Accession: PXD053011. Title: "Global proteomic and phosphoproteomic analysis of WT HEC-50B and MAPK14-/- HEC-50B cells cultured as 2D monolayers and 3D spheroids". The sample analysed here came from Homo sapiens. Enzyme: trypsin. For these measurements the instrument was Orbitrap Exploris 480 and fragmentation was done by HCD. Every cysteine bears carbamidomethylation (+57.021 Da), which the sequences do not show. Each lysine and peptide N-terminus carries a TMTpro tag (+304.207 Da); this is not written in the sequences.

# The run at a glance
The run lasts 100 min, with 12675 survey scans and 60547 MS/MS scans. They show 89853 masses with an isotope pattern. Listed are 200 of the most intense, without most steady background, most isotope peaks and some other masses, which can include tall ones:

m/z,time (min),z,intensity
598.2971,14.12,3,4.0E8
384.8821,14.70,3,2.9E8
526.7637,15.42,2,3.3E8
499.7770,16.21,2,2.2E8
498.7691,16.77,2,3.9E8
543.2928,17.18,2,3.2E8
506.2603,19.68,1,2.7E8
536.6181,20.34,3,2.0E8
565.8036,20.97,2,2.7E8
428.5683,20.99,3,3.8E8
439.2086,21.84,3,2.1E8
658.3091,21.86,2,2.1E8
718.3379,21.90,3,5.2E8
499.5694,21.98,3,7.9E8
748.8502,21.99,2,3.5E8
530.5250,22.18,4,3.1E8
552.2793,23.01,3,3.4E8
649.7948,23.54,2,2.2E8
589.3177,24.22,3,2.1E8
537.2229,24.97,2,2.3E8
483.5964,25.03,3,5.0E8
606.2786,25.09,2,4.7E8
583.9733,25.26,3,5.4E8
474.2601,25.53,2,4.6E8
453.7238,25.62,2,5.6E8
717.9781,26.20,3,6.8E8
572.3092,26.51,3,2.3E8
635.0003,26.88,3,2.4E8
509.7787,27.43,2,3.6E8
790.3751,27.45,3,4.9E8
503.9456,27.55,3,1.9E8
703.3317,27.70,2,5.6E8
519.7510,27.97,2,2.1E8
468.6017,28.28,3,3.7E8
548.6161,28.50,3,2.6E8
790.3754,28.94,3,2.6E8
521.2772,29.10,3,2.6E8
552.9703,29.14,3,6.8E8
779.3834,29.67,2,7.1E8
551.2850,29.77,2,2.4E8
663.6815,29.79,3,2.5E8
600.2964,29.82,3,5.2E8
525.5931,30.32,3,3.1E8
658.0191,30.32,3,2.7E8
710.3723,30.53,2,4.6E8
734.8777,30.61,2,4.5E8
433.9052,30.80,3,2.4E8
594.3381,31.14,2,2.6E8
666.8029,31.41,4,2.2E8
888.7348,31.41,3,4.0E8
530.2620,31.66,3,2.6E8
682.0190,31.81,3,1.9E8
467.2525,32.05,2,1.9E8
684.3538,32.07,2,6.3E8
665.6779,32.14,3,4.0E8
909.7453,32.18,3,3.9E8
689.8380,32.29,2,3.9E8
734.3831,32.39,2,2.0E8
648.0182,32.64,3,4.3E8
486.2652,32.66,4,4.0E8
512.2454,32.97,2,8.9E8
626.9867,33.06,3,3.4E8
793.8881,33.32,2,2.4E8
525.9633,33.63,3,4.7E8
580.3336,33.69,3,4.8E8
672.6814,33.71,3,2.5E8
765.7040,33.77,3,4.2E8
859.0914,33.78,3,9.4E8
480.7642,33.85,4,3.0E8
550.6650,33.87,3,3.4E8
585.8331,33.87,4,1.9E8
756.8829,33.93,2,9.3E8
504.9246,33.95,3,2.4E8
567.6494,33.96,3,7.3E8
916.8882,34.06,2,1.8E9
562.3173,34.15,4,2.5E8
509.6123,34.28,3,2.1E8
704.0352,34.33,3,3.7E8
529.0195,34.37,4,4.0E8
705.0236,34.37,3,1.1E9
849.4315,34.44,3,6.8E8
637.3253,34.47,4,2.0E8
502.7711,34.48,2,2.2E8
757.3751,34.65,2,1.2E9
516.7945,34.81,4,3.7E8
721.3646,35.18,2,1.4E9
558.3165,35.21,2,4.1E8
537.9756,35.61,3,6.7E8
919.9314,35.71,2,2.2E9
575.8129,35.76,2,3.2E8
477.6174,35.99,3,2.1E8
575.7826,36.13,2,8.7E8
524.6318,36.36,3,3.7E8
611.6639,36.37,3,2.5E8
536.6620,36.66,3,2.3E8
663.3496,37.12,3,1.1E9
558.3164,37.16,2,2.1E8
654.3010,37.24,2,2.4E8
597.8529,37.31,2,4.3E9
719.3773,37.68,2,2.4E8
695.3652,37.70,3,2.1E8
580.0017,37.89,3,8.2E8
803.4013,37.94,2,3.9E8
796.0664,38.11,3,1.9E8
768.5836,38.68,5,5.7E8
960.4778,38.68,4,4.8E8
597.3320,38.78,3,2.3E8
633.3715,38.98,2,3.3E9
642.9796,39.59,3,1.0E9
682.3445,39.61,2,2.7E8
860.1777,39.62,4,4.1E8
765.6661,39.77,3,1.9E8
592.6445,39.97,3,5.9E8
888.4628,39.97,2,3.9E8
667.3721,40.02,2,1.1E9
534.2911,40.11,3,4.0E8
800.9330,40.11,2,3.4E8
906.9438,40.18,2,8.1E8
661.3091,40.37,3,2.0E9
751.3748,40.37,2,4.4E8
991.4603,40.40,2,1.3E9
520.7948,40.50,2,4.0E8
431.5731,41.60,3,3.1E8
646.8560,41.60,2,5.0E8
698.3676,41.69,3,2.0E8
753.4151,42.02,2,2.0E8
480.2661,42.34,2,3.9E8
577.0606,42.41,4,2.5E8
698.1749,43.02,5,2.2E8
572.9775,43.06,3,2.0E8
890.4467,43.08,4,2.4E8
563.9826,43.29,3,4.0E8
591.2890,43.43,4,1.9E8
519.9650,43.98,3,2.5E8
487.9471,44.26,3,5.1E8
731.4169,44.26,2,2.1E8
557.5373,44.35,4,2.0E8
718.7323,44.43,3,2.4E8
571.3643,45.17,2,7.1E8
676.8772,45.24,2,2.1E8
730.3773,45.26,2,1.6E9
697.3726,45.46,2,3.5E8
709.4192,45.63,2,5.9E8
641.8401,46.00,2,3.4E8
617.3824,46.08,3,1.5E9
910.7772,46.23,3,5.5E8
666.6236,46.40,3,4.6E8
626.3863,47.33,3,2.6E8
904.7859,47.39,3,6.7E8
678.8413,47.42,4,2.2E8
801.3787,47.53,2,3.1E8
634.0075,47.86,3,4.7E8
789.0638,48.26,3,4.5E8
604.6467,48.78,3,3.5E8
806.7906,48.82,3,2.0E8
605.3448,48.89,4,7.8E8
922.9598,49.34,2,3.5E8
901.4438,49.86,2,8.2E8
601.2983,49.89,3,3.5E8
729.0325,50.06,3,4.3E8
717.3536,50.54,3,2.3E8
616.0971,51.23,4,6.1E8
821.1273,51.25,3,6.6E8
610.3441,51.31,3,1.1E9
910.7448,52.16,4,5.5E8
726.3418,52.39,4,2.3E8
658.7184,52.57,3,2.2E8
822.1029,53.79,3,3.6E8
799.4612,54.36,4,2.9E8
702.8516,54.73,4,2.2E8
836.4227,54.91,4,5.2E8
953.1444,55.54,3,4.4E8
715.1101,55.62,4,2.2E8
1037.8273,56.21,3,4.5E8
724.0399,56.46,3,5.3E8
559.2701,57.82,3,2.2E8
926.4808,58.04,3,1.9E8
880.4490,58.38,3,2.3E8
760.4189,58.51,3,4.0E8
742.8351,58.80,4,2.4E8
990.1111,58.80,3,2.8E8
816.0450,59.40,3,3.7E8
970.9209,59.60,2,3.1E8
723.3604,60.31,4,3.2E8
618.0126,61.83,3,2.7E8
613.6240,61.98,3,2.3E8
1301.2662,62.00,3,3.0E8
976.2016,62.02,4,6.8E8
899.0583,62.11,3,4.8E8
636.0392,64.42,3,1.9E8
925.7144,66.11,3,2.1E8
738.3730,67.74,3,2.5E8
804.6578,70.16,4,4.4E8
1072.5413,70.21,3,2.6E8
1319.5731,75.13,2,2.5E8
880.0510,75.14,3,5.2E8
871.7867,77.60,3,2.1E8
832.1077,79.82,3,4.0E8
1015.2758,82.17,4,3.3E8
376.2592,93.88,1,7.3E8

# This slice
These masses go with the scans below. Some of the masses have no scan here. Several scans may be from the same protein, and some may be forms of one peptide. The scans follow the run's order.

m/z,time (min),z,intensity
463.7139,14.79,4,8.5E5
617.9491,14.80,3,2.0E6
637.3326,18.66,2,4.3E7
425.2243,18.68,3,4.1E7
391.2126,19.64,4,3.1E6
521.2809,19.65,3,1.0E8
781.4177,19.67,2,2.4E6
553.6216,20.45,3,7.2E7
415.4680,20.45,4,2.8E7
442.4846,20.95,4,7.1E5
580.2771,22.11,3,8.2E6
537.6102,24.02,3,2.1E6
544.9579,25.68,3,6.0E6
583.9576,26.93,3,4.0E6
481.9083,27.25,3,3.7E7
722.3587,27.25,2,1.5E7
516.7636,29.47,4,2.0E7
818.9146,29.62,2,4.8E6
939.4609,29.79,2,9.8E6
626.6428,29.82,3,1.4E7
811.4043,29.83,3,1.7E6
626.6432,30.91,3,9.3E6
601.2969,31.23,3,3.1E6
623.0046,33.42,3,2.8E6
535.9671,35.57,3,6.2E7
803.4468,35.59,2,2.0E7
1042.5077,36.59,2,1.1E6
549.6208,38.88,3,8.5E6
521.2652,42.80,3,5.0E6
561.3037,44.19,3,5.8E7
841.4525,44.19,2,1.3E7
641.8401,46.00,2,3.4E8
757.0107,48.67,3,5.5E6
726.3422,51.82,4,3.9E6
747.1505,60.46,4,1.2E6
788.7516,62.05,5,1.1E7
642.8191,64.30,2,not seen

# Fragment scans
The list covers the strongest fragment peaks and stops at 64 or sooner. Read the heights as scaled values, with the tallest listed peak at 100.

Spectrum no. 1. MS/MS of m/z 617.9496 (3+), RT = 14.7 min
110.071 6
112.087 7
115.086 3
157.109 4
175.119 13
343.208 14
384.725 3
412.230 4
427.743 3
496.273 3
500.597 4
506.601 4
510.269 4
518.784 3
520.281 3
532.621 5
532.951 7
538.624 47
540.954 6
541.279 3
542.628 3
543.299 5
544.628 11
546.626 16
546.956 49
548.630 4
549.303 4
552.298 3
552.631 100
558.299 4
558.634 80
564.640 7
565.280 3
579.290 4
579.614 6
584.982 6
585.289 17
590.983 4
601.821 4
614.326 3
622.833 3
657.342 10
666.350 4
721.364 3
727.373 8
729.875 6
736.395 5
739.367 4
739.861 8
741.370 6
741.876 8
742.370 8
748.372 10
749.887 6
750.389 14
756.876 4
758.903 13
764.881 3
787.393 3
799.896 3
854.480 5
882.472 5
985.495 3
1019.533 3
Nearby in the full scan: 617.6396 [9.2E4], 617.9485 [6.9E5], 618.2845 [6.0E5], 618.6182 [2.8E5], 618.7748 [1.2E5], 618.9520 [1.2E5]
Proposed peptide: RGGSGYHS(ph)RS(ph)PAR
How sure: 0.90
Source protein: Serine/arginine repetitive matrix protein 2 (SRRM2, Q9UQ35)
Peaks accounted for: 585.289 [precursor-H3PO4^3+], 343.208 [y(3)], 175.119 [y(1)], 112.087 [immonium R-NH3], 110.071 [immonium H], 882.472 [b(6)], 854.480 [a(6)], 412.230 [y(4)-H3PO4], 510.269 [b(7)^2+], 157.109 [y(1)-H2O], 622.833 [b(9)-H3PO4^2+], 1019.533 [b(7)]

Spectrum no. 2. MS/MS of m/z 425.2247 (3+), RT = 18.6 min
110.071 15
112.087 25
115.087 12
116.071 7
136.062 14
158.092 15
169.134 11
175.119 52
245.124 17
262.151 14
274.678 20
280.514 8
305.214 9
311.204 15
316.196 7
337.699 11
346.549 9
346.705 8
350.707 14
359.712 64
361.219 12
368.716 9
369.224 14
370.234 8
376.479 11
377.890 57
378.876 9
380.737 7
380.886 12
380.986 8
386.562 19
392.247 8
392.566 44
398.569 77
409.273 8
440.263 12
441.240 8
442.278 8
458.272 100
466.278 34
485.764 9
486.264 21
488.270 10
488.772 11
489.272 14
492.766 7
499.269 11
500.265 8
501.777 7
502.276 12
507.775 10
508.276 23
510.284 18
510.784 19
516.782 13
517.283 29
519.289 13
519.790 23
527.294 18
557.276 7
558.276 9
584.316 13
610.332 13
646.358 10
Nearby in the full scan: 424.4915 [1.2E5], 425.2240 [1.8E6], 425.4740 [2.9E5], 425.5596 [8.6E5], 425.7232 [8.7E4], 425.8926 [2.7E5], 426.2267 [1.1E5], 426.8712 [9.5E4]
Proposed peptide: SRTS(ph)PVSR
How sure: 0.90
Close rivals: SRT(ph)SPVSR (confidence 0.10)
Too few site-determining ions to place the modification firmly.
Source protein: Serine/arginine repetitive matrix protein 2 (SRRM2, Q9UQ35)
Peaks accounted for, assuming the first: 458.272 [y(4)], 359.712 [b(4)-H3PO4^2+], 175.119 [y(1)], 392.566 [precursor-H3PO4^3+], 112.087 [immonium R-NH3], 274.678 [b(2)^2+], 527.294 [y(5)-H3PO4], 245.124 [y(2)-NH3], 158.092 [y(1)-NH3], 262.151 [y(2)], 361.219 [y(3)], 440.263 [y(4)-H2O], 305.214 [tag ion], 392.247 [b(1)], 316.196 [b(3)-H2O^2+]

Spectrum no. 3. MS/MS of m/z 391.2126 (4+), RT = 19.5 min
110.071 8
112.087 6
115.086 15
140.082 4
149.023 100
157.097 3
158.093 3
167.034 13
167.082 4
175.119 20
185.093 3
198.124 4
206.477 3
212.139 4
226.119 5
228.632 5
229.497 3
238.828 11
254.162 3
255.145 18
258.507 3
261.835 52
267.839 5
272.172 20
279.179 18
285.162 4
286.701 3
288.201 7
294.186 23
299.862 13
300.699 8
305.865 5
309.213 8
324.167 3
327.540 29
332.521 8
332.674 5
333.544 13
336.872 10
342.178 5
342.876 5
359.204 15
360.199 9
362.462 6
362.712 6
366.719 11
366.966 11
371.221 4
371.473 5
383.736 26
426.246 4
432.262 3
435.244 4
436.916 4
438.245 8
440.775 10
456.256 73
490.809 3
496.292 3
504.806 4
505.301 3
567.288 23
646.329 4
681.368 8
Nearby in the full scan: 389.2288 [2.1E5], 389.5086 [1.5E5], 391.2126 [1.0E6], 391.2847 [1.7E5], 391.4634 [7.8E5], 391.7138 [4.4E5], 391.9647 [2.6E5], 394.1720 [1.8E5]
Proposed peptide: RRPS(ph)PQPSPR
How sure: 0.99
Source protein: Serine/arginine repetitive matrix protein 2 (SRRM2, Q9UQ35)
Peaks accounted for: 456.256 [y(4)], 567.288 [y(5)-NH3], 272.172 [y(2)], 175.119 [y(1)], 255.145 [y(2)-NH3], 359.204 [y(3)], 238.828 [b(3)^3+], 366.966 [precursor-H3PO4^4+ isotope], 366.719 [precursor-H3PO4^4+], 440.775 [b(5)-H3PO4^2+], 681.368 [y(6)], 309.213 [b(2)^2+], 438.245 [y(4)-H2O], 300.699 [b(2)-NH3^2+], 112.087 [immonium R-NH3], 332.674 [y(6)-NH3^2+], 228.632 [y(4)^2+], 342.178 [y(3)-NH3], 504.806 [b(6)-H3PO4^2+], 206.477 [b(2)^3+], 158.093 [y(1)-NH3], 254.162 [y(2)-H2O]

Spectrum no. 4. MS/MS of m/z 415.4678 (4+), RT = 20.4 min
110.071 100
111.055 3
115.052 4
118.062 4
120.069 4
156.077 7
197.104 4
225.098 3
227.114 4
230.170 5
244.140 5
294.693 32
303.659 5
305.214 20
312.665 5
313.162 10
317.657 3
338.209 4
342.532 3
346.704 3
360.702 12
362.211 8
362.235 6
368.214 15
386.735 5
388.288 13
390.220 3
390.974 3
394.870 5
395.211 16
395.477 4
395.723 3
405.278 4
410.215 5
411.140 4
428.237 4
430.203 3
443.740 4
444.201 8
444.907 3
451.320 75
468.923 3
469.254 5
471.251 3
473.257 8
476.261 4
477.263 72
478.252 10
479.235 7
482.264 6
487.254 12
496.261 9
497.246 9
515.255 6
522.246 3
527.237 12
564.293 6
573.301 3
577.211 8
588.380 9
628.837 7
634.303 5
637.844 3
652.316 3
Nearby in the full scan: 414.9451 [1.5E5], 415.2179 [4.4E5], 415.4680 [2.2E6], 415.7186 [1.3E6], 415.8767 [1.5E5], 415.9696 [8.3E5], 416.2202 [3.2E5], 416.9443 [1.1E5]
Proposed peptide: GDSRS(ph)PSHK
How sure: 0.99
Source protein: Serine/arginine repetitive matrix protein 2 (SRRM2, Q9UQ35)
Peaks accounted for: 110.071 [immonium H], 451.320 [y(1)], 477.263 [b(2)], 294.693 [y(2)^2+], 305.214 [tag ion], 395.211 [b(5)-H3PO4^2+], 487.254 [b(7)-H3PO4^2+], 527.237 [b(7)-H2O^2+], 360.702 [b(4)^2+], 588.380 [y(2)], 444.201 [b(5)^2+], 362.235 [b(1)], 564.293 [b(3)], 386.735 [y(4)^2+], 394.870 [y(7)^3+], 244.140 [internal SR], 411.140 [internal SRS(ph)], 338.209 [y(3)^2+], 197.104 [internal SH-CO], 443.740 [b(6)-H3PO4^2+], 225.098 [internal SH], 390.974 [precursor-H3PO4^4+]

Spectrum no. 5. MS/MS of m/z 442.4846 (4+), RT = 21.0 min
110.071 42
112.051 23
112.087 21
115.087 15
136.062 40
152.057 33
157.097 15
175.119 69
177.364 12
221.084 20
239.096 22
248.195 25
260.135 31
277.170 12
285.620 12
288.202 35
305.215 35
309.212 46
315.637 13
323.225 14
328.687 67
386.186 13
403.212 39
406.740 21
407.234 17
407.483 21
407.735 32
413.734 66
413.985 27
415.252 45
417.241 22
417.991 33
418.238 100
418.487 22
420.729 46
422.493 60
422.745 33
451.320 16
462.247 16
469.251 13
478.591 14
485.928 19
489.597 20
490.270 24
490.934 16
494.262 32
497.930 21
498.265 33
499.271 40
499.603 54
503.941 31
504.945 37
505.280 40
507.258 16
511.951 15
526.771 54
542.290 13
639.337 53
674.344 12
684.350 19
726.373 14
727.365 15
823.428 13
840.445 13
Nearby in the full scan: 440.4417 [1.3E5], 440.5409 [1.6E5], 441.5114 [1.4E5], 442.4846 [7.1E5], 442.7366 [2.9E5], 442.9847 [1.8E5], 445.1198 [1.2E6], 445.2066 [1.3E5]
Proposed peptide: RRET(ph)PSPRPMR
How sure: 0.99
Source protein: Serine/arginine repetitive matrix protein 2 (SRRM2, Q9UQ35)
Peaks accounted for: 175.119 [y(1)], 328.687 [y(5)^2+], 526.771 [y(9)-H3PO4^2+], 639.337 [y(5)-NH3], 420.729 [y(7)^2+], 309.212 [b(2)^2+], 415.252 [b(4)-H3PO4^2+], 403.212 [y(3)], 305.215 [tag ion], 417.991 [precursor-H3PO4^4+], 112.087 [immonium R-NH3], 462.247 [y(8)-H3PO4^2+], 726.373 [y(6)-NH3], 542.290 [y(4)-NH3], 823.428 [y(7)-NH3], 840.445 [y(7)], 386.186 [y(3)-NH3], 674.344 [b(8)-NH3^2+]

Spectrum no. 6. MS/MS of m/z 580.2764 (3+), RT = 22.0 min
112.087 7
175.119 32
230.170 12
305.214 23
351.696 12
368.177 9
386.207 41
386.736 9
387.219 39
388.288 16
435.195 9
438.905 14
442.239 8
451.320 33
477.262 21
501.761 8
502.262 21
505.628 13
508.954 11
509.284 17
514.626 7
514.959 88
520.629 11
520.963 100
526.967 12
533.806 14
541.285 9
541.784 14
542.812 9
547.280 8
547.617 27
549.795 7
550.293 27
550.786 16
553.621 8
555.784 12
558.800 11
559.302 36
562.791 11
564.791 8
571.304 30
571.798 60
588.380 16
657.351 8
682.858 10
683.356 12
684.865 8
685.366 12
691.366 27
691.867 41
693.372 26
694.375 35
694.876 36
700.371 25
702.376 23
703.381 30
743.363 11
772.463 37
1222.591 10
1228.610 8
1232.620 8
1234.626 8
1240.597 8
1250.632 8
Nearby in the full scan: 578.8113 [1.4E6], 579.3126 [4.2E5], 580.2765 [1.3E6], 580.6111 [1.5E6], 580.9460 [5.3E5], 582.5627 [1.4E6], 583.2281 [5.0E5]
Compared with scan 4, the neutral mass is about 79.97 Da heavier. Shared peaks include scan 4's b(2), y(1), y(2) and y(4)^2+.
Proposed peptide: GDS(ph)RS(ph)PSHK
How sure: 0.90
Source protein: Serine/arginine repetitive matrix protein 2 (SRRM2, Q9UQ35)
Peaks accounted for: 772.463 [y(4)], 451.320 [y(1)], 547.617 [precursor-H3PO4^3+], 305.214 [tag ion], 477.262 [b(2)], 588.380 [y(2)], 351.696 [b(4)-H3PO4^2+], 386.736 [y(4)^2+], 435.195 [b(5)-H3PO4^2+], 112.087 [immonium R-NH3]

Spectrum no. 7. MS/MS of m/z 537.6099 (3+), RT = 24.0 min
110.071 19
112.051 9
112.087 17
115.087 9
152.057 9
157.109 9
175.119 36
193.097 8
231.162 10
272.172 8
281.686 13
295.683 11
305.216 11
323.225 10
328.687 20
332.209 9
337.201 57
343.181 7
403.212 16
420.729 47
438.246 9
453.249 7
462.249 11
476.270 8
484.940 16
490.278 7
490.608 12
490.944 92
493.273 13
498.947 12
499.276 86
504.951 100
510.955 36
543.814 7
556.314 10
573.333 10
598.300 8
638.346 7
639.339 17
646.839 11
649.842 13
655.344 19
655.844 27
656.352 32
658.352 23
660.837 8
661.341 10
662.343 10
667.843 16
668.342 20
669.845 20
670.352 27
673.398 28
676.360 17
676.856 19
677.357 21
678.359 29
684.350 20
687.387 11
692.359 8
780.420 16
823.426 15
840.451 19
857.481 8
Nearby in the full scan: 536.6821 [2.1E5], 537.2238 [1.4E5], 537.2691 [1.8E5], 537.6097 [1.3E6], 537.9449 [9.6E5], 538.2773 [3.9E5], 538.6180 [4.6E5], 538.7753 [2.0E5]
Compared with scan 5, the neutral mass is about 156.10 Da lighter. Shared peaks include that scan's y(1), y(3), y(5)^2+, y(7) and y(7)^2+. Moved by the same mass, divided by the ion's charge: scan 5's b(2)^2+ to 231.162 (b(1)^2+ here).
Proposed peptide: RET(ph)PSPRPMR
How sure: 0.99
Source protein: Serine/arginine repetitive matrix protein 2 (SRRM2, Q9UQ35)
Peaks accounted for: 504.951 [precursor-H3PO4^3+], 337.201 [b(3)-H3PO4^2+], 420.729 [y(7)^2+], 175.119 [y(1)], 673.398 [b(3)-H3PO4], 328.687 [y(5)^2+], 840.451 [y(7)], 639.339 [y(5)-NH3], 112.087 [immonium R-NH3], 403.212 [y(3)], 823.426 [y(7)-NH3], 462.249 [y(8)-H3PO4^2+], 295.683 [b(2)^2+], 305.216 [tag ion], 573.333 [b(2)-NH3], 231.162 [b(1)^2+], 438.246 [internal PSPR], 157.109 [y(1)-H2O], 857.481 [b(5)-H3PO4]

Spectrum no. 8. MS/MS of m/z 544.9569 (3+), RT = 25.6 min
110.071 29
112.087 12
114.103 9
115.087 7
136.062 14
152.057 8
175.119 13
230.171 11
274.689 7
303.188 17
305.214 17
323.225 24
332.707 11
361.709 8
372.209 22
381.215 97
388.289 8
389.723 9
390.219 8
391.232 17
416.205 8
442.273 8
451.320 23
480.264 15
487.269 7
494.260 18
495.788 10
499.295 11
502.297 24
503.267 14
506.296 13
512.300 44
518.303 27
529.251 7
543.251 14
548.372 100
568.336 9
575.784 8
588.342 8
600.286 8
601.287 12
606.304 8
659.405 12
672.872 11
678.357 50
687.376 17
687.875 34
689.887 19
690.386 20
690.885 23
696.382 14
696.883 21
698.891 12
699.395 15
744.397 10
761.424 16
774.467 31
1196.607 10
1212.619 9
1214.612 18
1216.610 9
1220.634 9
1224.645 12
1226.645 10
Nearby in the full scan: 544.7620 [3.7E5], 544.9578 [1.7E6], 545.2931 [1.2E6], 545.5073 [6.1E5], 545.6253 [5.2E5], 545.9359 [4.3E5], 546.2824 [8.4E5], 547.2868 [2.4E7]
Proposed peptide: GSRSS(ph)PEPK
How sure: 0.90
Close rivals: GSRS(ph)SPEPK (confidence 0.10)
Too few site-determining ions to place the modification firmly.
Source protein: Serine/arginine repetitive matrix protein 2 (SRRM2, Q9UQ35)
Peaks accounted for, assuming the first: 548.372 [y(2)], 381.215 [b(5)-H3PO4^2+], 512.300 [precursor-H3PO4^3+], 774.467 [y(4)], 451.320 [y(1)], 494.260 [b(7)-H3PO4^2+], 303.188 [b(3)^2+], 305.214 [tag ion], 761.424 [b(5)-H3PO4], 543.251 [b(7)^2+], 112.087 [immonium R-NH3], 659.405 [y(3)-H2O], 588.342 [b(3)-NH3], 274.689 [y(2)^2+]

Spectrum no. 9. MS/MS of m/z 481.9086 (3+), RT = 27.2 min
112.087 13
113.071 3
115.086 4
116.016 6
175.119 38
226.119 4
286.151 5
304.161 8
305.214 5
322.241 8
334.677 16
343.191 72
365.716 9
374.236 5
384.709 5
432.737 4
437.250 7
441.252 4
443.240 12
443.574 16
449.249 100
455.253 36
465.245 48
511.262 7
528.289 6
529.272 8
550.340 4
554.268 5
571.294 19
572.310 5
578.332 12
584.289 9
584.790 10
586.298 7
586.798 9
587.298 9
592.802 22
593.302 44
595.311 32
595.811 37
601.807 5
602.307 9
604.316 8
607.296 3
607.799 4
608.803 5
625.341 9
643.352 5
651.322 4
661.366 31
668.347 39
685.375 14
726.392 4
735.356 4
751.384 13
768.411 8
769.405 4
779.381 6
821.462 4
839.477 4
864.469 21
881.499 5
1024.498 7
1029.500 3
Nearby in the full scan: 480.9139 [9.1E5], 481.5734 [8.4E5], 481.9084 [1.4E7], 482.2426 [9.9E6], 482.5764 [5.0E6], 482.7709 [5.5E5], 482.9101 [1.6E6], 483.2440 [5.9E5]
Proposed peptide: CLT(ph)PQRER
How sure: 0.99
Source protein: Serine/arginine repetitive matrix protein 2 (SRRM2, Q9UQ35)
Peaks accounted for: 449.249 [precursor-H3PO4^3+], 343.191 [y(5)^2+], 465.245 [b(1)], 668.347 [y(5)-NH3], 175.119 [y(1)], 661.366 [b(3)-H3PO4], 571.294 [y(4)-NH3], 334.677 [y(5)-NH3^2+], 685.375 [y(5)], 112.087 [immonium R-NH3], 578.332 [b(2)], 443.240 [y(3)-NH3], 768.411 [y(6)-H3PO4], 304.161 [y(2)], 437.250 [a(1)], 511.262 [internal PQRE], 305.214 [tag ion], 384.709 [y(6)-H3PO4^2+], 286.151 [y(2)-H2O], 881.499 [y(7)-H3PO4], 226.119 [internal PQ], 441.252 [y(7)-H3PO4^2+]

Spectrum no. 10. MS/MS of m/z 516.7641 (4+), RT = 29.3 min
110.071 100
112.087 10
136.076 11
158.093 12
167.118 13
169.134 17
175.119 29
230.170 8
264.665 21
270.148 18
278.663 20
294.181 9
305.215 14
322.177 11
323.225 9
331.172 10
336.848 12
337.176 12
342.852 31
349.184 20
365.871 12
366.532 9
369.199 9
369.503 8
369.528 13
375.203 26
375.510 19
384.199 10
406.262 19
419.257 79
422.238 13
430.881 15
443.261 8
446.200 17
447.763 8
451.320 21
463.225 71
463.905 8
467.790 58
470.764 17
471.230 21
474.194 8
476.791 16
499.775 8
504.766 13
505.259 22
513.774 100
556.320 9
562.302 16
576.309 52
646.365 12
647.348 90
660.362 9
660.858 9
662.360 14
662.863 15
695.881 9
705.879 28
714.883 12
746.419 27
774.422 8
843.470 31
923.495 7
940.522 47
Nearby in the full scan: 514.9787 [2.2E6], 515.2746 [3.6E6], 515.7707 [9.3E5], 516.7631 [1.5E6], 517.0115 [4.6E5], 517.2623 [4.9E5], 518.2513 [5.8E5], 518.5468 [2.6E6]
Proposed peptide: NHSGSRT(ph)PPVALNSSR
How sure: 0.65
Close rivals: NHSGS(ph)RTPPVALNSSR (confidence 0.30)
Too few site-determining ions to place the modification firmly.
Source protein: Serine/arginine repetitive matrix protein 2 (SRRM2, Q9UQ35)
Peaks accounted for, assuming the first: 513.774 [b(7)-H3PO4^2+], 110.071 [immonium H], 647.348 [y(6)], 419.257 [b(1)], 463.225 [y(4)], 576.309 [y(5)], 940.522 [y(9)], 843.470 [y(8)], 175.119 [y(1)], 705.879 [y(14)-H3PO4^2+], 746.419 [y(7)], 349.184 [y(3)], 278.663 [b(2)^2+], 375.510 [b(7)^3+], 270.148 [b(2)-NH3^2+], 470.764 [y(9)^2+], 446.200 [y(4)-NH3], 562.302 [b(8)-H3PO4^2+], 662.863 [y(13)-H3PO4^2+ isotope], 662.360 [y(13)-H3PO4^2+], 305.215 [tag ion], 422.238 [y(8)^2+], 158.093 [y(1)-NH3], 322.177 [b(3)^2+], 112.087 [immonium R-NH3], 331.172 [y(3)-H2O], 294.181 [internal PPV], 695.881 [b(11)-H3PO4^2+], 660.858 [b(10)-H3PO4^2+ isotope], 556.320 [b(2)], 660.362 [b(10)-H3PO4^2+], 923.495 [y(9)-NH3]

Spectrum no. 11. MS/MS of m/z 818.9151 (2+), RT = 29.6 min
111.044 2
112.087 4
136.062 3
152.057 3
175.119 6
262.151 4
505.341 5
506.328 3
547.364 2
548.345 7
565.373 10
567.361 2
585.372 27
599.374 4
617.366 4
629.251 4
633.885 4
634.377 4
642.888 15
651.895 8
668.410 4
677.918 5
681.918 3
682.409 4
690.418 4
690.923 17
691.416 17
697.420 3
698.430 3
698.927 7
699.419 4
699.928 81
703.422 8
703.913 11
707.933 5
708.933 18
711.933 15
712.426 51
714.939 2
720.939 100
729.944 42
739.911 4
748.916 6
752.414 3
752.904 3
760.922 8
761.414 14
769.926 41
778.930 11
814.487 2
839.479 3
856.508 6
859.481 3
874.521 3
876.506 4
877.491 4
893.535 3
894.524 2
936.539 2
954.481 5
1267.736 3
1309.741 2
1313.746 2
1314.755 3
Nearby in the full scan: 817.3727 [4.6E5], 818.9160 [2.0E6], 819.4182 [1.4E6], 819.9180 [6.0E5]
Proposed peptide: SRS(ph)RT(ph)PLISR
How sure: 0.80
Close rivals: S(ph)RSRT(ph)PLISR (confidence 0.20)
Too few site-determining ions to place the modification firmly.
Source protein: Serine/arginine repetitive matrix protein 2 (SRRM2, Q9UQ35)
Peaks accounted for, assuming the first: 769.926 [precursor-H3PO4^2+], 585.372 [y(5)], 548.345 [b(2)], 175.119 [y(1)], 954.481 [b(5)-H3PO4], 112.087 [immonium R-NH3], 617.366 [b(3)-H3PO4], 668.410 [y(6)-H3PO4], 262.151 [y(2)], 567.361 [y(5)-H2O]

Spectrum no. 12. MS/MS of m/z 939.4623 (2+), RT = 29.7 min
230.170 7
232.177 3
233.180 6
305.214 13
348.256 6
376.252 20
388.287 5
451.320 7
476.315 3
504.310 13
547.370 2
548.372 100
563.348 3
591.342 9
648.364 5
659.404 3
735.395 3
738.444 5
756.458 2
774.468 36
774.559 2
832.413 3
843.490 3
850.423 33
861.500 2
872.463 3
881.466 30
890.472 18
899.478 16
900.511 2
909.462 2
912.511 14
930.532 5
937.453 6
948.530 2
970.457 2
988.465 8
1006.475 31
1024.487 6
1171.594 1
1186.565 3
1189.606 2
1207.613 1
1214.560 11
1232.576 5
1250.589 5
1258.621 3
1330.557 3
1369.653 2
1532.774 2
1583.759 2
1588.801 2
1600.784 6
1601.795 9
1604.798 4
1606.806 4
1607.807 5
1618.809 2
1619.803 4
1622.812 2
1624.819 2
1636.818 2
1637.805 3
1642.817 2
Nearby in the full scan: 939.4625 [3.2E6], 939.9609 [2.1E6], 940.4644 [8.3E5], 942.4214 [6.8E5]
Proposed peptide: AQSGSDSS(ph)PEPK
How sure: 0.95
Source protein: Serine/arginine repetitive matrix protein 2 (SRRM2, Q9UQ35)
Peaks accounted for: 548.372 [y(2)], 774.468 [y(4)], 850.423 [b(6)], 1006.475 [b(8)-H3PO4], 376.252 [b(1)], 890.472 [precursor-H3PO4^2+], 504.310 [b(2)], 305.214 [tag ion], 591.342 [b(3)], 451.320 [y(1)], 937.453 [b(7)], 348.256 [a(1)], 1232.576 [b(10)-H3PO4], 648.364 [b(4)], 476.315 [a(2)], 735.395 [b(5)], 832.413 [b(6)-H2O], 1330.557 [b(10)], 659.404 [y(3)-H2O], 843.490 [y(5)-H3PO4], 563.348 [a(3)], 756.458 [y(4)-H2O], 909.462 [a(7)], 1189.606 [y(9)-H3PO4]

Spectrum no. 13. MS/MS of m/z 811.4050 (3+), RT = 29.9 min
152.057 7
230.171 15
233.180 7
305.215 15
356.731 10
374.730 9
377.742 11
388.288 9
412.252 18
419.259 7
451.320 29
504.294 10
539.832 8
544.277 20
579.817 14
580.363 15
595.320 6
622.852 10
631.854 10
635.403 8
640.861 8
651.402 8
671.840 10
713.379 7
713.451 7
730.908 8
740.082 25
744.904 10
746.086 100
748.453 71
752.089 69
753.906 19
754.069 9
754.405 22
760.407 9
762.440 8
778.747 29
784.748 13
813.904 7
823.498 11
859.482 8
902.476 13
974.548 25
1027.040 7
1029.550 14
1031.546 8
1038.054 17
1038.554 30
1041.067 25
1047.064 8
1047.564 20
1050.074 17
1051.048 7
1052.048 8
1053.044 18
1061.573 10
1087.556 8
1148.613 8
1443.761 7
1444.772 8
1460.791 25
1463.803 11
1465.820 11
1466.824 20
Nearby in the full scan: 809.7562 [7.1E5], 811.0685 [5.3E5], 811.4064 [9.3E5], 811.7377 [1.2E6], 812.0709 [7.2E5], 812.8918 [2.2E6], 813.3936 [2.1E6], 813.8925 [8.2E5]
Proposed peptide: HRRS(ph)PS(ph)VSSPEPAEK
How sure: 0.90
Source protein: Serine/arginine repetitive matrix protein 2 (SRRM2, Q9UQ35)
Peaks accounted for: 748.453 [y(4)], 778.747 [precursor-H3PO4^3+], 451.320 [y(1)], 974.548 [y(6)], 544.277 [b(6)-H3PO4^2+], 412.252 [b(4)-H3PO4^2+], 305.215 [tag ion], 580.363 [y(2)], 823.498 [b(4)-H3PO4], 377.742 [b(3)^2+], 1061.573 [y(7)], 374.730 [y(4)^2+], 859.482 [y(5)-H2O], 651.402 [y(3)], 1148.613 [y(8)], 1087.556 [b(6)-H3PO4]

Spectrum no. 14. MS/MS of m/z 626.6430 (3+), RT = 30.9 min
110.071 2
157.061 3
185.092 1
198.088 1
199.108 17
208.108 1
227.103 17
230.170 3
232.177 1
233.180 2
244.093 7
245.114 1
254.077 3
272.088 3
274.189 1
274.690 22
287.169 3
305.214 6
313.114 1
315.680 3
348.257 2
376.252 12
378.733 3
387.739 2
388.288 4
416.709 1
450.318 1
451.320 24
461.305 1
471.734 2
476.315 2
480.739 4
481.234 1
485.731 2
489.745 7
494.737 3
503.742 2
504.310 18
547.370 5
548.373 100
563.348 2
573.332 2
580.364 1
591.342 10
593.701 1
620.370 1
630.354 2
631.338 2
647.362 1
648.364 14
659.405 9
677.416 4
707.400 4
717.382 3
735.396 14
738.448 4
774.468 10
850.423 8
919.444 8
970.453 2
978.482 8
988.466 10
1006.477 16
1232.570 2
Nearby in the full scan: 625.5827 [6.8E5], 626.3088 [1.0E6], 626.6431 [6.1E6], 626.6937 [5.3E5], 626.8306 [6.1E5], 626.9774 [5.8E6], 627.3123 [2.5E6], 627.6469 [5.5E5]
Same neutral mass as scan 12, at another charge. A modification may sit on another residue here, which would move the fragments between the two sites. Recurring here: that scan's b(2), b(3), b(4), b(5), b(6), y(1), y(2) and y(4).
Proposed peptide: AQSGSDS(ph)SPEPK
How sure: 0.55
Close rivals: AQSGSDSS(ph)PEPK (confidence 0.40)
Too few site-determining ions to place the modification firmly.
Source protein: Serine/arginine repetitive matrix protein 2 (SRRM2, Q9UQ35)
Peaks accounted for, assuming the first: 548.373 [y(2)], 451.320 [y(1)], 274.690 [y(2)^2+], 504.310 [b(2)], 199.108 [internal PE-CO], 227.103 [internal PE], 1006.477 [b(8)-H3PO4], 648.364 [b(4)], 735.396 [b(5)], 376.252 [b(1)], 591.342 [b(3)], 774.468 [y(4)], 659.405 [y(3)-H2O], 919.444 [b(7)-H3PO4], 850.423 [b(6)], 305.214 [tag ion], 677.416 [y(3)], 707.400 [a(5)], 717.382 [b(5)-H2O], 378.733 [y(4)-H2O^2+], 563.348 [a(3)], 630.354 [b(4)-H2O], 476.315 [a(2)], 348.257 [a(1)], 1232.570 [b(10)-H3PO4], 573.332 [b(3)-H2O], 631.338 [b(4)-NH3], 387.739 [y(4)^2+], 185.092 [internal SP], 620.370 [a(4)]

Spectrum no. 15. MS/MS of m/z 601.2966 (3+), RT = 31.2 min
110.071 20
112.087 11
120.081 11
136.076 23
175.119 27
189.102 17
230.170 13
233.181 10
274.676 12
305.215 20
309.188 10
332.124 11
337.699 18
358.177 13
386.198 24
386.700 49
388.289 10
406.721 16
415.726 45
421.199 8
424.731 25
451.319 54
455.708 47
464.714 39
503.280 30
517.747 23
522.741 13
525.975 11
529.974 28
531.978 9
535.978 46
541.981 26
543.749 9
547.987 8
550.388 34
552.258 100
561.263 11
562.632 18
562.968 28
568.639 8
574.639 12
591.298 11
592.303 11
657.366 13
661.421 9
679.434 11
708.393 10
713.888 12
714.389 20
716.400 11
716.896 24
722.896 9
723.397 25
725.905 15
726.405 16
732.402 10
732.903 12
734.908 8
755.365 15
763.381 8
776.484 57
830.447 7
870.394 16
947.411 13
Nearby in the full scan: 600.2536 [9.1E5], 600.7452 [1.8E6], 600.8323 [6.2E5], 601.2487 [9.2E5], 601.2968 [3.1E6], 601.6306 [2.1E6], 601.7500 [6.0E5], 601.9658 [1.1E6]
Proposed peptide: SRS(ph)GS(ph)SPEVK
How sure: 0.45
Close rivals: SRS(ph)GSS(ph)PEVK (confidence 0.35); S(ph)RSGS(ph)SPEVK (confidence 0.10); S(ph)RSGSS(ph)PEVK (confidence 0.10)
Too few site-determining ions to place the modification firmly.
Source protein: Serine/arginine repetitive matrix protein 2 (SRRM2, Q9UQ35)
Peaks accounted for, assuming the first: 776.484 [y(4)], 451.319 [y(1)], 464.714 [b(6)-H3PO4^2+], 550.388 [y(2)], 305.215 [tag ion], 337.699 [b(4)-H3PO4^2+], 358.177 [b(3)^2+], 274.676 [b(2)^2+], 112.087 [immonium R-NH3], 679.434 [y(3)], 309.188 [b(3)-H3PO4^2+], 661.421 [y(3)-H2O], 568.639 [precursor-H3PO4^3+], 421.199 [b(5)-H3PO4^2+]

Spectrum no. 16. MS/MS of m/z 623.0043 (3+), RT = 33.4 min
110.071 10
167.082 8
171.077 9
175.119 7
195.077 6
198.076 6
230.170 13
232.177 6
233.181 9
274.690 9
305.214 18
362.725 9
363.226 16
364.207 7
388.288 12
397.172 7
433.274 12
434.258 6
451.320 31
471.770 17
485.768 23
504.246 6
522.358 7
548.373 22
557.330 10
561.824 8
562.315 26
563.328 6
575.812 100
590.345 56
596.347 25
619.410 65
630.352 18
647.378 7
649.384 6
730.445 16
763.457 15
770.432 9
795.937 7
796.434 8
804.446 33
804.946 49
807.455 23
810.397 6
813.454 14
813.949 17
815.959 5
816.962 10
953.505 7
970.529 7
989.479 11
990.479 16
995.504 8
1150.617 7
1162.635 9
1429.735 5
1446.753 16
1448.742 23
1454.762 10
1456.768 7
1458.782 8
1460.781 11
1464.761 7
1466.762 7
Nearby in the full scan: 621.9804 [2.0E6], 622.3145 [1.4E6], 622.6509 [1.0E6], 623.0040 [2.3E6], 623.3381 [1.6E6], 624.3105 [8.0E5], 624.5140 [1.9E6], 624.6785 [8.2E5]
Proposed peptide: EGRPPEPT(ph)PAK
How sure: 0.99
Source protein: Serine/arginine repetitive matrix protein 2 (SRRM2, Q9UQ35)
Peaks accounted for: 575.812 [b(8)-H3PO4^2+], 619.410 [y(3)], 590.345 [precursor-H3PO4^3+], 451.320 [y(1)], 485.768 [b(6)^2+], 305.214 [tag ion], 630.352 [b(3)-NH3], 561.824 [y(8)-H3PO4^2+], 522.358 [y(2)], 1150.617 [b(8)-H3PO4], 364.207 [b(4)-NH3^2+], 647.378 [b(3)], 970.529 [b(6)], 953.505 [b(6)-NH3], 434.258 [b(1)]

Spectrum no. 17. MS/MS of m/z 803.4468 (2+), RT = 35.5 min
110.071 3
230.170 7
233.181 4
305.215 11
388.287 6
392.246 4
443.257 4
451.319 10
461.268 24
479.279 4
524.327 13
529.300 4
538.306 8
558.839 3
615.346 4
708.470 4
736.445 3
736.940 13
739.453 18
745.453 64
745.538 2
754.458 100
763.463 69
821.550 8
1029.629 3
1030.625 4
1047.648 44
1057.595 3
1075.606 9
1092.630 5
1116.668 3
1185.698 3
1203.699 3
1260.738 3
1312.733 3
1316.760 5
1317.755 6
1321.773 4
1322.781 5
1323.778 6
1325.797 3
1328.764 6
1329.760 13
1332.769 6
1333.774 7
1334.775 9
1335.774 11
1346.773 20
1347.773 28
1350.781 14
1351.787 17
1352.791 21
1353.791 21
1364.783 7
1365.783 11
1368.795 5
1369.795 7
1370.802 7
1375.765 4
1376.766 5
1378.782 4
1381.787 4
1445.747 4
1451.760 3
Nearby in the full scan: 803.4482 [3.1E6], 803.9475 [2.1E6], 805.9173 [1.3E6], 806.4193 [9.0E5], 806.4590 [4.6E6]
Proposed peptide: SS(ph)PELTRK
How sure: 0.99
Source protein: Serine/arginine repetitive matrix protein 2 (SRRM2, Q9UQ35)
Peaks accounted for: 754.458 [precursor-H3PO4^2+], 1047.648 [y(6)], 461.268 [b(2)-H3PO4], 524.327 [y(6)^2+], 305.215 [tag ion], 451.319 [y(1)], 821.550 [y(4)], 529.300 [b(7)-H3PO4^2+], 1030.625 [y(6)-NH3], 708.470 [y(3)], 392.246 [b(1)], 558.839 [y(7)-H3PO4^2+], 1057.595 [b(7)-H3PO4], 1116.668 [y(7)-H3PO4], 1029.629 [y(6)-H2O]

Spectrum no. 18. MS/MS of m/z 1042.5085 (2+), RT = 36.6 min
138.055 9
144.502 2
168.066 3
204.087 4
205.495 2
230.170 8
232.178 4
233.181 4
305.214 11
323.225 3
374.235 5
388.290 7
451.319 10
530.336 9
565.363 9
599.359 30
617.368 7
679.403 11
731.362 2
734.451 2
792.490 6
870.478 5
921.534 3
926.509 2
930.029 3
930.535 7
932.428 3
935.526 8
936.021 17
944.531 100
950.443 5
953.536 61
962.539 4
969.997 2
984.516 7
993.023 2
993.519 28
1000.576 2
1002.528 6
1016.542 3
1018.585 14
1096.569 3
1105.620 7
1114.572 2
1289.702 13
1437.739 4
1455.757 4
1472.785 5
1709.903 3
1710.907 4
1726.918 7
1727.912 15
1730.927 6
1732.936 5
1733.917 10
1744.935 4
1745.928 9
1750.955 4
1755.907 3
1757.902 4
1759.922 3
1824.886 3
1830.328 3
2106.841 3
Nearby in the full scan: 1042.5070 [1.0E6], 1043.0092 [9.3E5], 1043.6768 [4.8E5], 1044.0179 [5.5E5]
Proposed peptide: S(ph)RS(ph)PSSPELNNK
How sure: 0.55
Close rivals: S(ph)RSPS(ph)SPELNNK (confidence 0.25); SRS(ph)PS(ph)SPELNNK (confidence 0.05)
Too few site-determining ions to place the modification firmly.
Source protein: Serine/arginine repetitive matrix protein 2 (SRRM2, Q9UQ35)
Peaks accounted for, assuming the first: 993.519 [precursor-H3PO4^2+], 1018.585 [y(6)], 1289.702 [y(9)], 305.214 [tag ion], 679.403 [y(3)], 451.319 [y(1)], 565.363 [y(2)], 530.336 [b(2)-H3PO4], 1105.620 [y(7)], 792.490 [y(4)], 921.534 [y(5)], 1000.576 [y(6)-H2O]

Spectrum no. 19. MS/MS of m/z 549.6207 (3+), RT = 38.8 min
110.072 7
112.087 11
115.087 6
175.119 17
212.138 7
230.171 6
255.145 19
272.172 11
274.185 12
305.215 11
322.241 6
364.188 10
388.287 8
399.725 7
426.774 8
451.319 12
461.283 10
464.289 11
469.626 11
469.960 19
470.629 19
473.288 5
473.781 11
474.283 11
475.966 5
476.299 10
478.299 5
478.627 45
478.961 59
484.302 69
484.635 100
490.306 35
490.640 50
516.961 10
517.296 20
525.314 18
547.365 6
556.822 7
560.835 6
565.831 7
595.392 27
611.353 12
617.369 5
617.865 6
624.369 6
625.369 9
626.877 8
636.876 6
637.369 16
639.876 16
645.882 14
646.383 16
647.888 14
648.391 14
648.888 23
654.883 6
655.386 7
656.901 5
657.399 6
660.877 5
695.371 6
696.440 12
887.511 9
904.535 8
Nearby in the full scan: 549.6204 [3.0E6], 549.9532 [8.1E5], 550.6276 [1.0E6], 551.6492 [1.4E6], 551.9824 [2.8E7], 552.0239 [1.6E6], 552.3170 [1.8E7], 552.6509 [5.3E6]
Proposed peptide: S(ph)RS(ph)RTPLLPR
How sure: 0.75
Close rivals: S(ph)RSRT(ph)PLLPR (confidence 0.10); anything else (confidence 0.15)
Too few site-determining ions to place the modification firmly.
Source protein: Serine/arginine repetitive matrix protein 2 (SRRM2, Q9UQ35)
Peaks accounted for, assuming the first: 595.392 [y(5)], 255.145 [y(2)-NH3], 175.119 [y(1)], 696.440 [y(6)], 305.215 [tag ion], 112.087 [immonium R-NH3], 272.172 [y(2)], 516.961 [precursor-H3PO4^3+], 461.283 [y(8)-H3PO4^2+], 426.774 [y(7)^2+]

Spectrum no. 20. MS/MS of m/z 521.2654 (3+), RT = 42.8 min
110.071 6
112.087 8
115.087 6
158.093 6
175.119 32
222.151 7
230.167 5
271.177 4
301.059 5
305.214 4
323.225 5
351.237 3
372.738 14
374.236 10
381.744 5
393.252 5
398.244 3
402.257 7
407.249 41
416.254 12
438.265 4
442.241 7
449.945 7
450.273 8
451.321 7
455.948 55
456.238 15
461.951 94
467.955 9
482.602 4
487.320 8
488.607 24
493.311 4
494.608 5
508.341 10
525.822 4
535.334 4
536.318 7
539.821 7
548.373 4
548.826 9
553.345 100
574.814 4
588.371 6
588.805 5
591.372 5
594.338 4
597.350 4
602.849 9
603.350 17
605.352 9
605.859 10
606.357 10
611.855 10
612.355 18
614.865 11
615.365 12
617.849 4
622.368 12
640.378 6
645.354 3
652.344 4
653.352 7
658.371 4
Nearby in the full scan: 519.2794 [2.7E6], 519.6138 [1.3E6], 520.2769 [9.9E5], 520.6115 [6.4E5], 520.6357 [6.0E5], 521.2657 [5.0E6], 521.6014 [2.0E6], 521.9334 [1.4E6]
Proposed peptide: S(ph)LTRS(ph)PPAIR
How sure: 0.90
Close rivals: SLT(ph)RS(ph)PPAIR (confidence 0.05)
Too few site-determining ions to place the modification firmly.
Source protein: Serine/arginine repetitive matrix protein 2 (SRRM2, Q9UQ35)
Peaks accounted for, assuming the first: 553.345 [y(5)], 175.119 [y(1)], 488.607 [precursor-H3PO4^3+], 456.238 [b(5)-H3PO4^2+], 372.738 [b(4)-H3PO4^2+], 622.368 [y(6)-H3PO4], 487.320 [b(2)-H3PO4], 112.087 [immonium R-NH3], 536.318 [y(5)-NH3], 588.371 [b(3)-H3PO4], 158.093 [y(1)-NH3], 588.805 [b(8)-H3PO4^2+], 305.214 [tag ion], 271.177 [y(2)-NH3], 645.354 [b(9)-H3PO4^2+]

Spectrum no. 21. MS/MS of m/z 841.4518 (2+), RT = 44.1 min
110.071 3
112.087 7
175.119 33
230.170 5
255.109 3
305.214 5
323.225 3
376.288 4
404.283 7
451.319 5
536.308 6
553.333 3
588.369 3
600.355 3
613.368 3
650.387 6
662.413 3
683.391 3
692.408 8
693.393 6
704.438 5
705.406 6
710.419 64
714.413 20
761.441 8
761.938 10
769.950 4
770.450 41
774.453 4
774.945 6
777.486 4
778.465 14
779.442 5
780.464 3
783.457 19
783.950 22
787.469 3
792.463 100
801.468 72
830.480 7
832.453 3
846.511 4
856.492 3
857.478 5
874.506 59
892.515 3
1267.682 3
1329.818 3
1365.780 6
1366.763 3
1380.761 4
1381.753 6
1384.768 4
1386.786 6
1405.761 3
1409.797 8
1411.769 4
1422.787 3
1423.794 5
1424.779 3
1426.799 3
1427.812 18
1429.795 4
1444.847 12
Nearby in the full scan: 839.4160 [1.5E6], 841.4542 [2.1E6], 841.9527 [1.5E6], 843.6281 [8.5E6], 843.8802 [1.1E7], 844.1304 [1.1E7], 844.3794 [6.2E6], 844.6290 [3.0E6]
Proposed peptide: VSGRTS(ph)PPLLDR
How sure: 0.99
Source protein: Serine/arginine repetitive matrix protein 2 (SRRM2, Q9UQ35)
Peaks accounted for: 792.463 [precursor-H3PO4^2+], 710.419 [y(6)], 874.506 [b(6)-H3PO4], 175.119 [y(1)], 1409.797 [b(11)-H3PO4], 692.408 [y(6)-H2O], 112.087 [immonium R-NH3], 404.283 [b(1)], 693.393 [y(6)-NH3], 705.406 [b(11)-H3PO4^2+], 536.308 [internal PPLLD], 779.442 [y(7)-H3PO4], 704.438 [b(4)], 305.214 [tag ion], 376.288 [a(1)], 613.368 [y(5)], 832.453 [precursor-H2O^2+], 787.469 [b(5)-H2O]

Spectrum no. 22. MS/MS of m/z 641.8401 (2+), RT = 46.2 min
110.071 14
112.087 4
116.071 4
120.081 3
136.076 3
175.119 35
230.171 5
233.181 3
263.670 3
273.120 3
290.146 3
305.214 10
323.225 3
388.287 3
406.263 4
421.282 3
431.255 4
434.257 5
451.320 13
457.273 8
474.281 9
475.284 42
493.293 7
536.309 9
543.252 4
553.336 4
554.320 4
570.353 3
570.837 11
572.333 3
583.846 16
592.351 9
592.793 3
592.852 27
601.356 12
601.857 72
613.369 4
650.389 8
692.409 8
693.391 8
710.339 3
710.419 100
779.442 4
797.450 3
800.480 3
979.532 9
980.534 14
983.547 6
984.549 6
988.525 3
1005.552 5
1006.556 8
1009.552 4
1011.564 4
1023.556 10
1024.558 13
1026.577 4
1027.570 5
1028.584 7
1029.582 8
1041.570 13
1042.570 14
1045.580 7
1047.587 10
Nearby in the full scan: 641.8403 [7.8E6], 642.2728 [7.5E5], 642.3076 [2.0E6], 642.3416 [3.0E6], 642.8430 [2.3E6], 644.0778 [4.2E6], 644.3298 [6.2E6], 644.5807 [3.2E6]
Compared with scan 21, this peptide measures about 399.22 Da lighter. Recurring here: that scan's y(1), y(5) and y(6).
Proposed peptide: TS(ph)PPLLDR
How sure: 0.95
Source protein: Serine/arginine repetitive matrix protein 2 (SRRM2, Q9UQ35)
Peaks accounted for: 710.419 [y(6)], 475.284 [b(2)-H3PO4], 175.119 [y(1)], 592.852 [precursor-H3PO4^2+], 305.214 [tag ion], 536.309 [internal PPLLD], 692.409 [y(6)-H2O], 693.391 [y(6)-NH3], 112.087 [immonium R-NH3], 613.369 [y(5)], 406.263 [b(1)], 779.442 [y(7)-H3PO4], 273.120 [y(2)-NH3], 290.146 [y(2)], 572.333 [b(3)-H3PO4], 421.282 [internal PPLL]

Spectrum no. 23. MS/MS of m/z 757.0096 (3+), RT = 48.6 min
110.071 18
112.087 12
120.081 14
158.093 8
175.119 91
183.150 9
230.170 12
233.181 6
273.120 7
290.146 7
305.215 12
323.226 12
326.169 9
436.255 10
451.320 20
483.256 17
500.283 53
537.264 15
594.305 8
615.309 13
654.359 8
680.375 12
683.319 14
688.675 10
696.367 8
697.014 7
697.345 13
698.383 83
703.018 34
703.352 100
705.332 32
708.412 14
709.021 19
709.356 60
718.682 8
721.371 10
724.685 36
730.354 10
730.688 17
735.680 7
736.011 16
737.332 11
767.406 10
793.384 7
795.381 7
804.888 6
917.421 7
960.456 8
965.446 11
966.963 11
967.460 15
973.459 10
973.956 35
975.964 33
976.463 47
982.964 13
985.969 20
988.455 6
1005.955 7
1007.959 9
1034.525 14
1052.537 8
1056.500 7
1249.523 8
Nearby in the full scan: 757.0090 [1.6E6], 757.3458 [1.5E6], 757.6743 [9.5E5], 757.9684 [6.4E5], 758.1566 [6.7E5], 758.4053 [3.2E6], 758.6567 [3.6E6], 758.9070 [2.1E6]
Proposed peptide: MSCFSRPSM(ox)S(ph)PTPLDR
How sure: 0.95
Source protein: Serine/arginine repetitive matrix protein 2 (SRRM2, Q9UQ35)
Peaks accounted for: 175.119 [y(1)], 698.383 [y(6)], 500.283 [y(4)], 483.256 [y(4)-NH3], 736.011 [precursor-CH4SO^3+ isotope], 537.264 [b(6)^2+], 120.081 [immonium F], 683.319 [b(3)], 112.087 [immonium R-NH3], 680.375 [y(6)-H2O], 305.215 [tag ion], 737.332 [b(10)-H3PO4^2+], 436.255 [b(1)], 767.406 [y(7)-H3PO4], 326.169 [internal PLD], 158.093 [y(1)-NH3], 1056.500 [b(6)-NH3], 273.120 [y(2)-NH3], 917.421 [b(5)], 735.680 [precursor-CH4SO^3+], 290.146 [y(2)]

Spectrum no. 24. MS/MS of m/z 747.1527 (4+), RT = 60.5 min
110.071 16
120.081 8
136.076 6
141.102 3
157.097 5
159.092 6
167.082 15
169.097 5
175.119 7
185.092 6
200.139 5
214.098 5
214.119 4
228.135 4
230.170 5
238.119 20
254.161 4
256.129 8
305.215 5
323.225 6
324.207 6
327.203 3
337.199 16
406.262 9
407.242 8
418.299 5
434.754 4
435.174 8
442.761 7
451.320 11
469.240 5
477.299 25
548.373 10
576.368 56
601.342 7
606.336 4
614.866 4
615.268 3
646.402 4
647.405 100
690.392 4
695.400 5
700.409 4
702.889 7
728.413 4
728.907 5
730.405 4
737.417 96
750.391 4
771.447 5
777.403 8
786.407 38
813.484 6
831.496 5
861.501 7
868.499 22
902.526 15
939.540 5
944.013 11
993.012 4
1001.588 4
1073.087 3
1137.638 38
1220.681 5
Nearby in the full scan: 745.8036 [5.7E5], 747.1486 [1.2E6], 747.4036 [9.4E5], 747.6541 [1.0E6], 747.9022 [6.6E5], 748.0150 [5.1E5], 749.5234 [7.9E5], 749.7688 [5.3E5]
Proposed peptide: TAVAPSAVNLADPRT(ph)PTAPAVNLAGAR
How sure: 0.98
Source protein: Serine/arginine repetitive matrix protein 2 (SRRM2, Q9UQ35)
Peaks accounted for: 647.405 [b(4)], 737.417 [y(15)-H3PO4^2+], 576.368 [b(3)], 1137.638 [y(12)], 786.407 [y(15)^2+], 477.299 [b(2)], 868.499 [y(9)], 238.119 [internal APS-H2O], 167.082 [internal PS-H2O], 902.526 [b(7)], 944.013 [y(19)-H3PO4^2+], 548.373 [a(3)], 406.262 [b(1)], 435.174 [internal PRT(ph)], 777.403 [y(15)-H2O^2+], 256.129 [internal APS], 601.342 [y(6)], 175.119 [y(1)], 813.484 [b(6)-H2O], 185.092 [internal PS], 305.215 [tag ion], 157.097 [internal PS-CO], 169.097 [internal AP], 771.447 [y(8)], 831.496 [b(6)], 469.240 [internal PSAVN], 200.139 [internal NL-CO], 1220.681 [y(13)-H3PO4], 939.540 [y(10)], 700.409 [y(7)], 254.161 [internal PR], 228.135 [internal NL], 434.754 [y(9)^2+], 1001.588 [b(8)], 214.119 [internal VN], 327.203 [internal VNL], 141.102 [internal AP-CO]

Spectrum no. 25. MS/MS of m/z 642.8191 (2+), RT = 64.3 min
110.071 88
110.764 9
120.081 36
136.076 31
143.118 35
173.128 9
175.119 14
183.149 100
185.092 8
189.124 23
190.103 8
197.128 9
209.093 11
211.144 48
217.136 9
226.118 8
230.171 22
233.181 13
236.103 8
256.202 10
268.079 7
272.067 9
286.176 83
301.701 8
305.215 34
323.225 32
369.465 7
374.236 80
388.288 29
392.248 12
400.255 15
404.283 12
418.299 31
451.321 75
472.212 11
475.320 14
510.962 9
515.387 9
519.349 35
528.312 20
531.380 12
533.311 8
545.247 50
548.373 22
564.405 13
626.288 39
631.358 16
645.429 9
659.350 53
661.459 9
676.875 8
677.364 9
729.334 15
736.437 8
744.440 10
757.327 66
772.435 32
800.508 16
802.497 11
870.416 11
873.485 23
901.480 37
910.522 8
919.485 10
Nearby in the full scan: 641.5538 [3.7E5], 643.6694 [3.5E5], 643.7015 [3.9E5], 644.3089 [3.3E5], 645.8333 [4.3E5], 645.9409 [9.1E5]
Proposed peptide: S(ph)PGMLEPLG
How sure: 0.98
Source protein: Serine/arginine repetitive matrix protein 2 (SRRM2, Q9UQ35)
Peaks accounted for: 286.176 [y(3)], 757.327 [b(4)], 659.350 [y(6)], 626.288 [b(3)], 901.480 [b(6)-H3PO4], 305.215 [tag ion], 772.435 [b(5)-H3PO4], 189.124 [y(2)], 528.312 [y(5)], 729.334 [a(4)], 472.212 [b(1)], 870.416 [b(5)]

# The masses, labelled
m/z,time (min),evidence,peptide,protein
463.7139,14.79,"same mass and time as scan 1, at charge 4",RGGSGYHS(ph)RS(ph)PAR,SRRM2
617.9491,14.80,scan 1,RGGSGYHS(ph)RS(ph)PAR,SRRM2
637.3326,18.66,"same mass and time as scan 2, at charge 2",SRTS(ph)PVSR (site uncertain),SRRM2
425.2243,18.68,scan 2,SRTS(ph)PVSR (site uncertain),SRRM2
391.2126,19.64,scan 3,RRPS(ph)PQPSPR,SRRM2
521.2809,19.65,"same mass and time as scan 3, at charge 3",RRPS(ph)PQPSPR,SRRM2
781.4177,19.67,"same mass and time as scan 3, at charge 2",RRPS(ph)PQPSPR,SRRM2
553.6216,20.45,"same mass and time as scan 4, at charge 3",GDSRS(ph)PSHK,SRRM2
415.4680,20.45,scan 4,GDSRS(ph)PSHK,SRRM2
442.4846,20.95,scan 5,RRET(ph)PSPRPMR,SRRM2
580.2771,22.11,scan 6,GDS(ph)RS(ph)PSHK,SRRM2
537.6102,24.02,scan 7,RET(ph)PSPRPMR,SRRM2
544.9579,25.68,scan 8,GSRSS(ph)PEPK (site uncertain),SRRM2
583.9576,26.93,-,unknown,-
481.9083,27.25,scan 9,CLT(ph)PQRER,SRRM2
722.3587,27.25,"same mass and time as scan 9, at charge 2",CLT(ph)PQRER,SRRM2
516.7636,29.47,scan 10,NHSGSRT(ph)PPVALNSSR (site uncertain),SRRM2
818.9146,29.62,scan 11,SRS(ph)RT(ph)PLISR (site uncertain),SRRM2
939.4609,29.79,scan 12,AQSGSDSS(ph)PEPK,SRRM2
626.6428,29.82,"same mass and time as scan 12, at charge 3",AQSGSDSS(ph)PEPK,SRRM2
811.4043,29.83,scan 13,HRRS(ph)PS(ph)VSSPEPAEK,SRRM2
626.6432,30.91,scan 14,AQSGSDS(ph)SPEPK (site uncertain),SRRM2
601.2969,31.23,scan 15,SRS(ph)GS(ph)SPEVK (site uncertain),SRRM2
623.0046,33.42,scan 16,EGRPPEPT(ph)PAK,SRRM2
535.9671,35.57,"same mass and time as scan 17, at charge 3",SS(ph)PELTRK,SRRM2
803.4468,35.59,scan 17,SS(ph)PELTRK,SRRM2
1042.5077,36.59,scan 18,S(ph)RS(ph)PSSPELNNK (site uncertain),SRRM2
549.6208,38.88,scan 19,S(ph)RS(ph)RTPLLPR (site uncertain),SRRM2
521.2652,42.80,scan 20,S(ph)LTRS(ph)PPAIR (site uncertain),SRRM2
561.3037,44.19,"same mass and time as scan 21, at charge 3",VSGRTS(ph)PPLLDR,SRRM2
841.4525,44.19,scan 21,VSGRTS(ph)PPLLDR,SRRM2
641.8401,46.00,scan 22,TS(ph)PPLLDR,SRRM2
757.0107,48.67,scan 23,MSCFSRPSM(ox)S(ph)PTPLDR,SRRM2
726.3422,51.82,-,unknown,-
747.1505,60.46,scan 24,TAVAPSAVNLADPRT(ph)PTAPAVNLAGAR,SRRM2
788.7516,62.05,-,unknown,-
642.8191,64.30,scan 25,S(ph)PGMLEPLG,SRRM2

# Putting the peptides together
- Scans 1, 2, 3, 4, 5, 6, 7, 8, 9, 10, 11, 12, 13, 14, 15, 16, 17, 18, 19, 20, 21, 22, 23, 24 and 25: 23 peptides of Serine/arginine repetitive matrix protein 2 (SRRM2, Q9UQ35). These scans cover residues 1497-1516, 1596-1605, 1614-1625, 1671-1679, 1693-1700, 1724-1738, 1815-1827, 1876-1885, 1890-1897, 2030-2039, 2067-2076, 2098-2129, 2132-2140, 2275-2301, 2393-2404, 2592-2602, 2699-2708, 2725-2733 and 2735-2745 of its 2752 residues.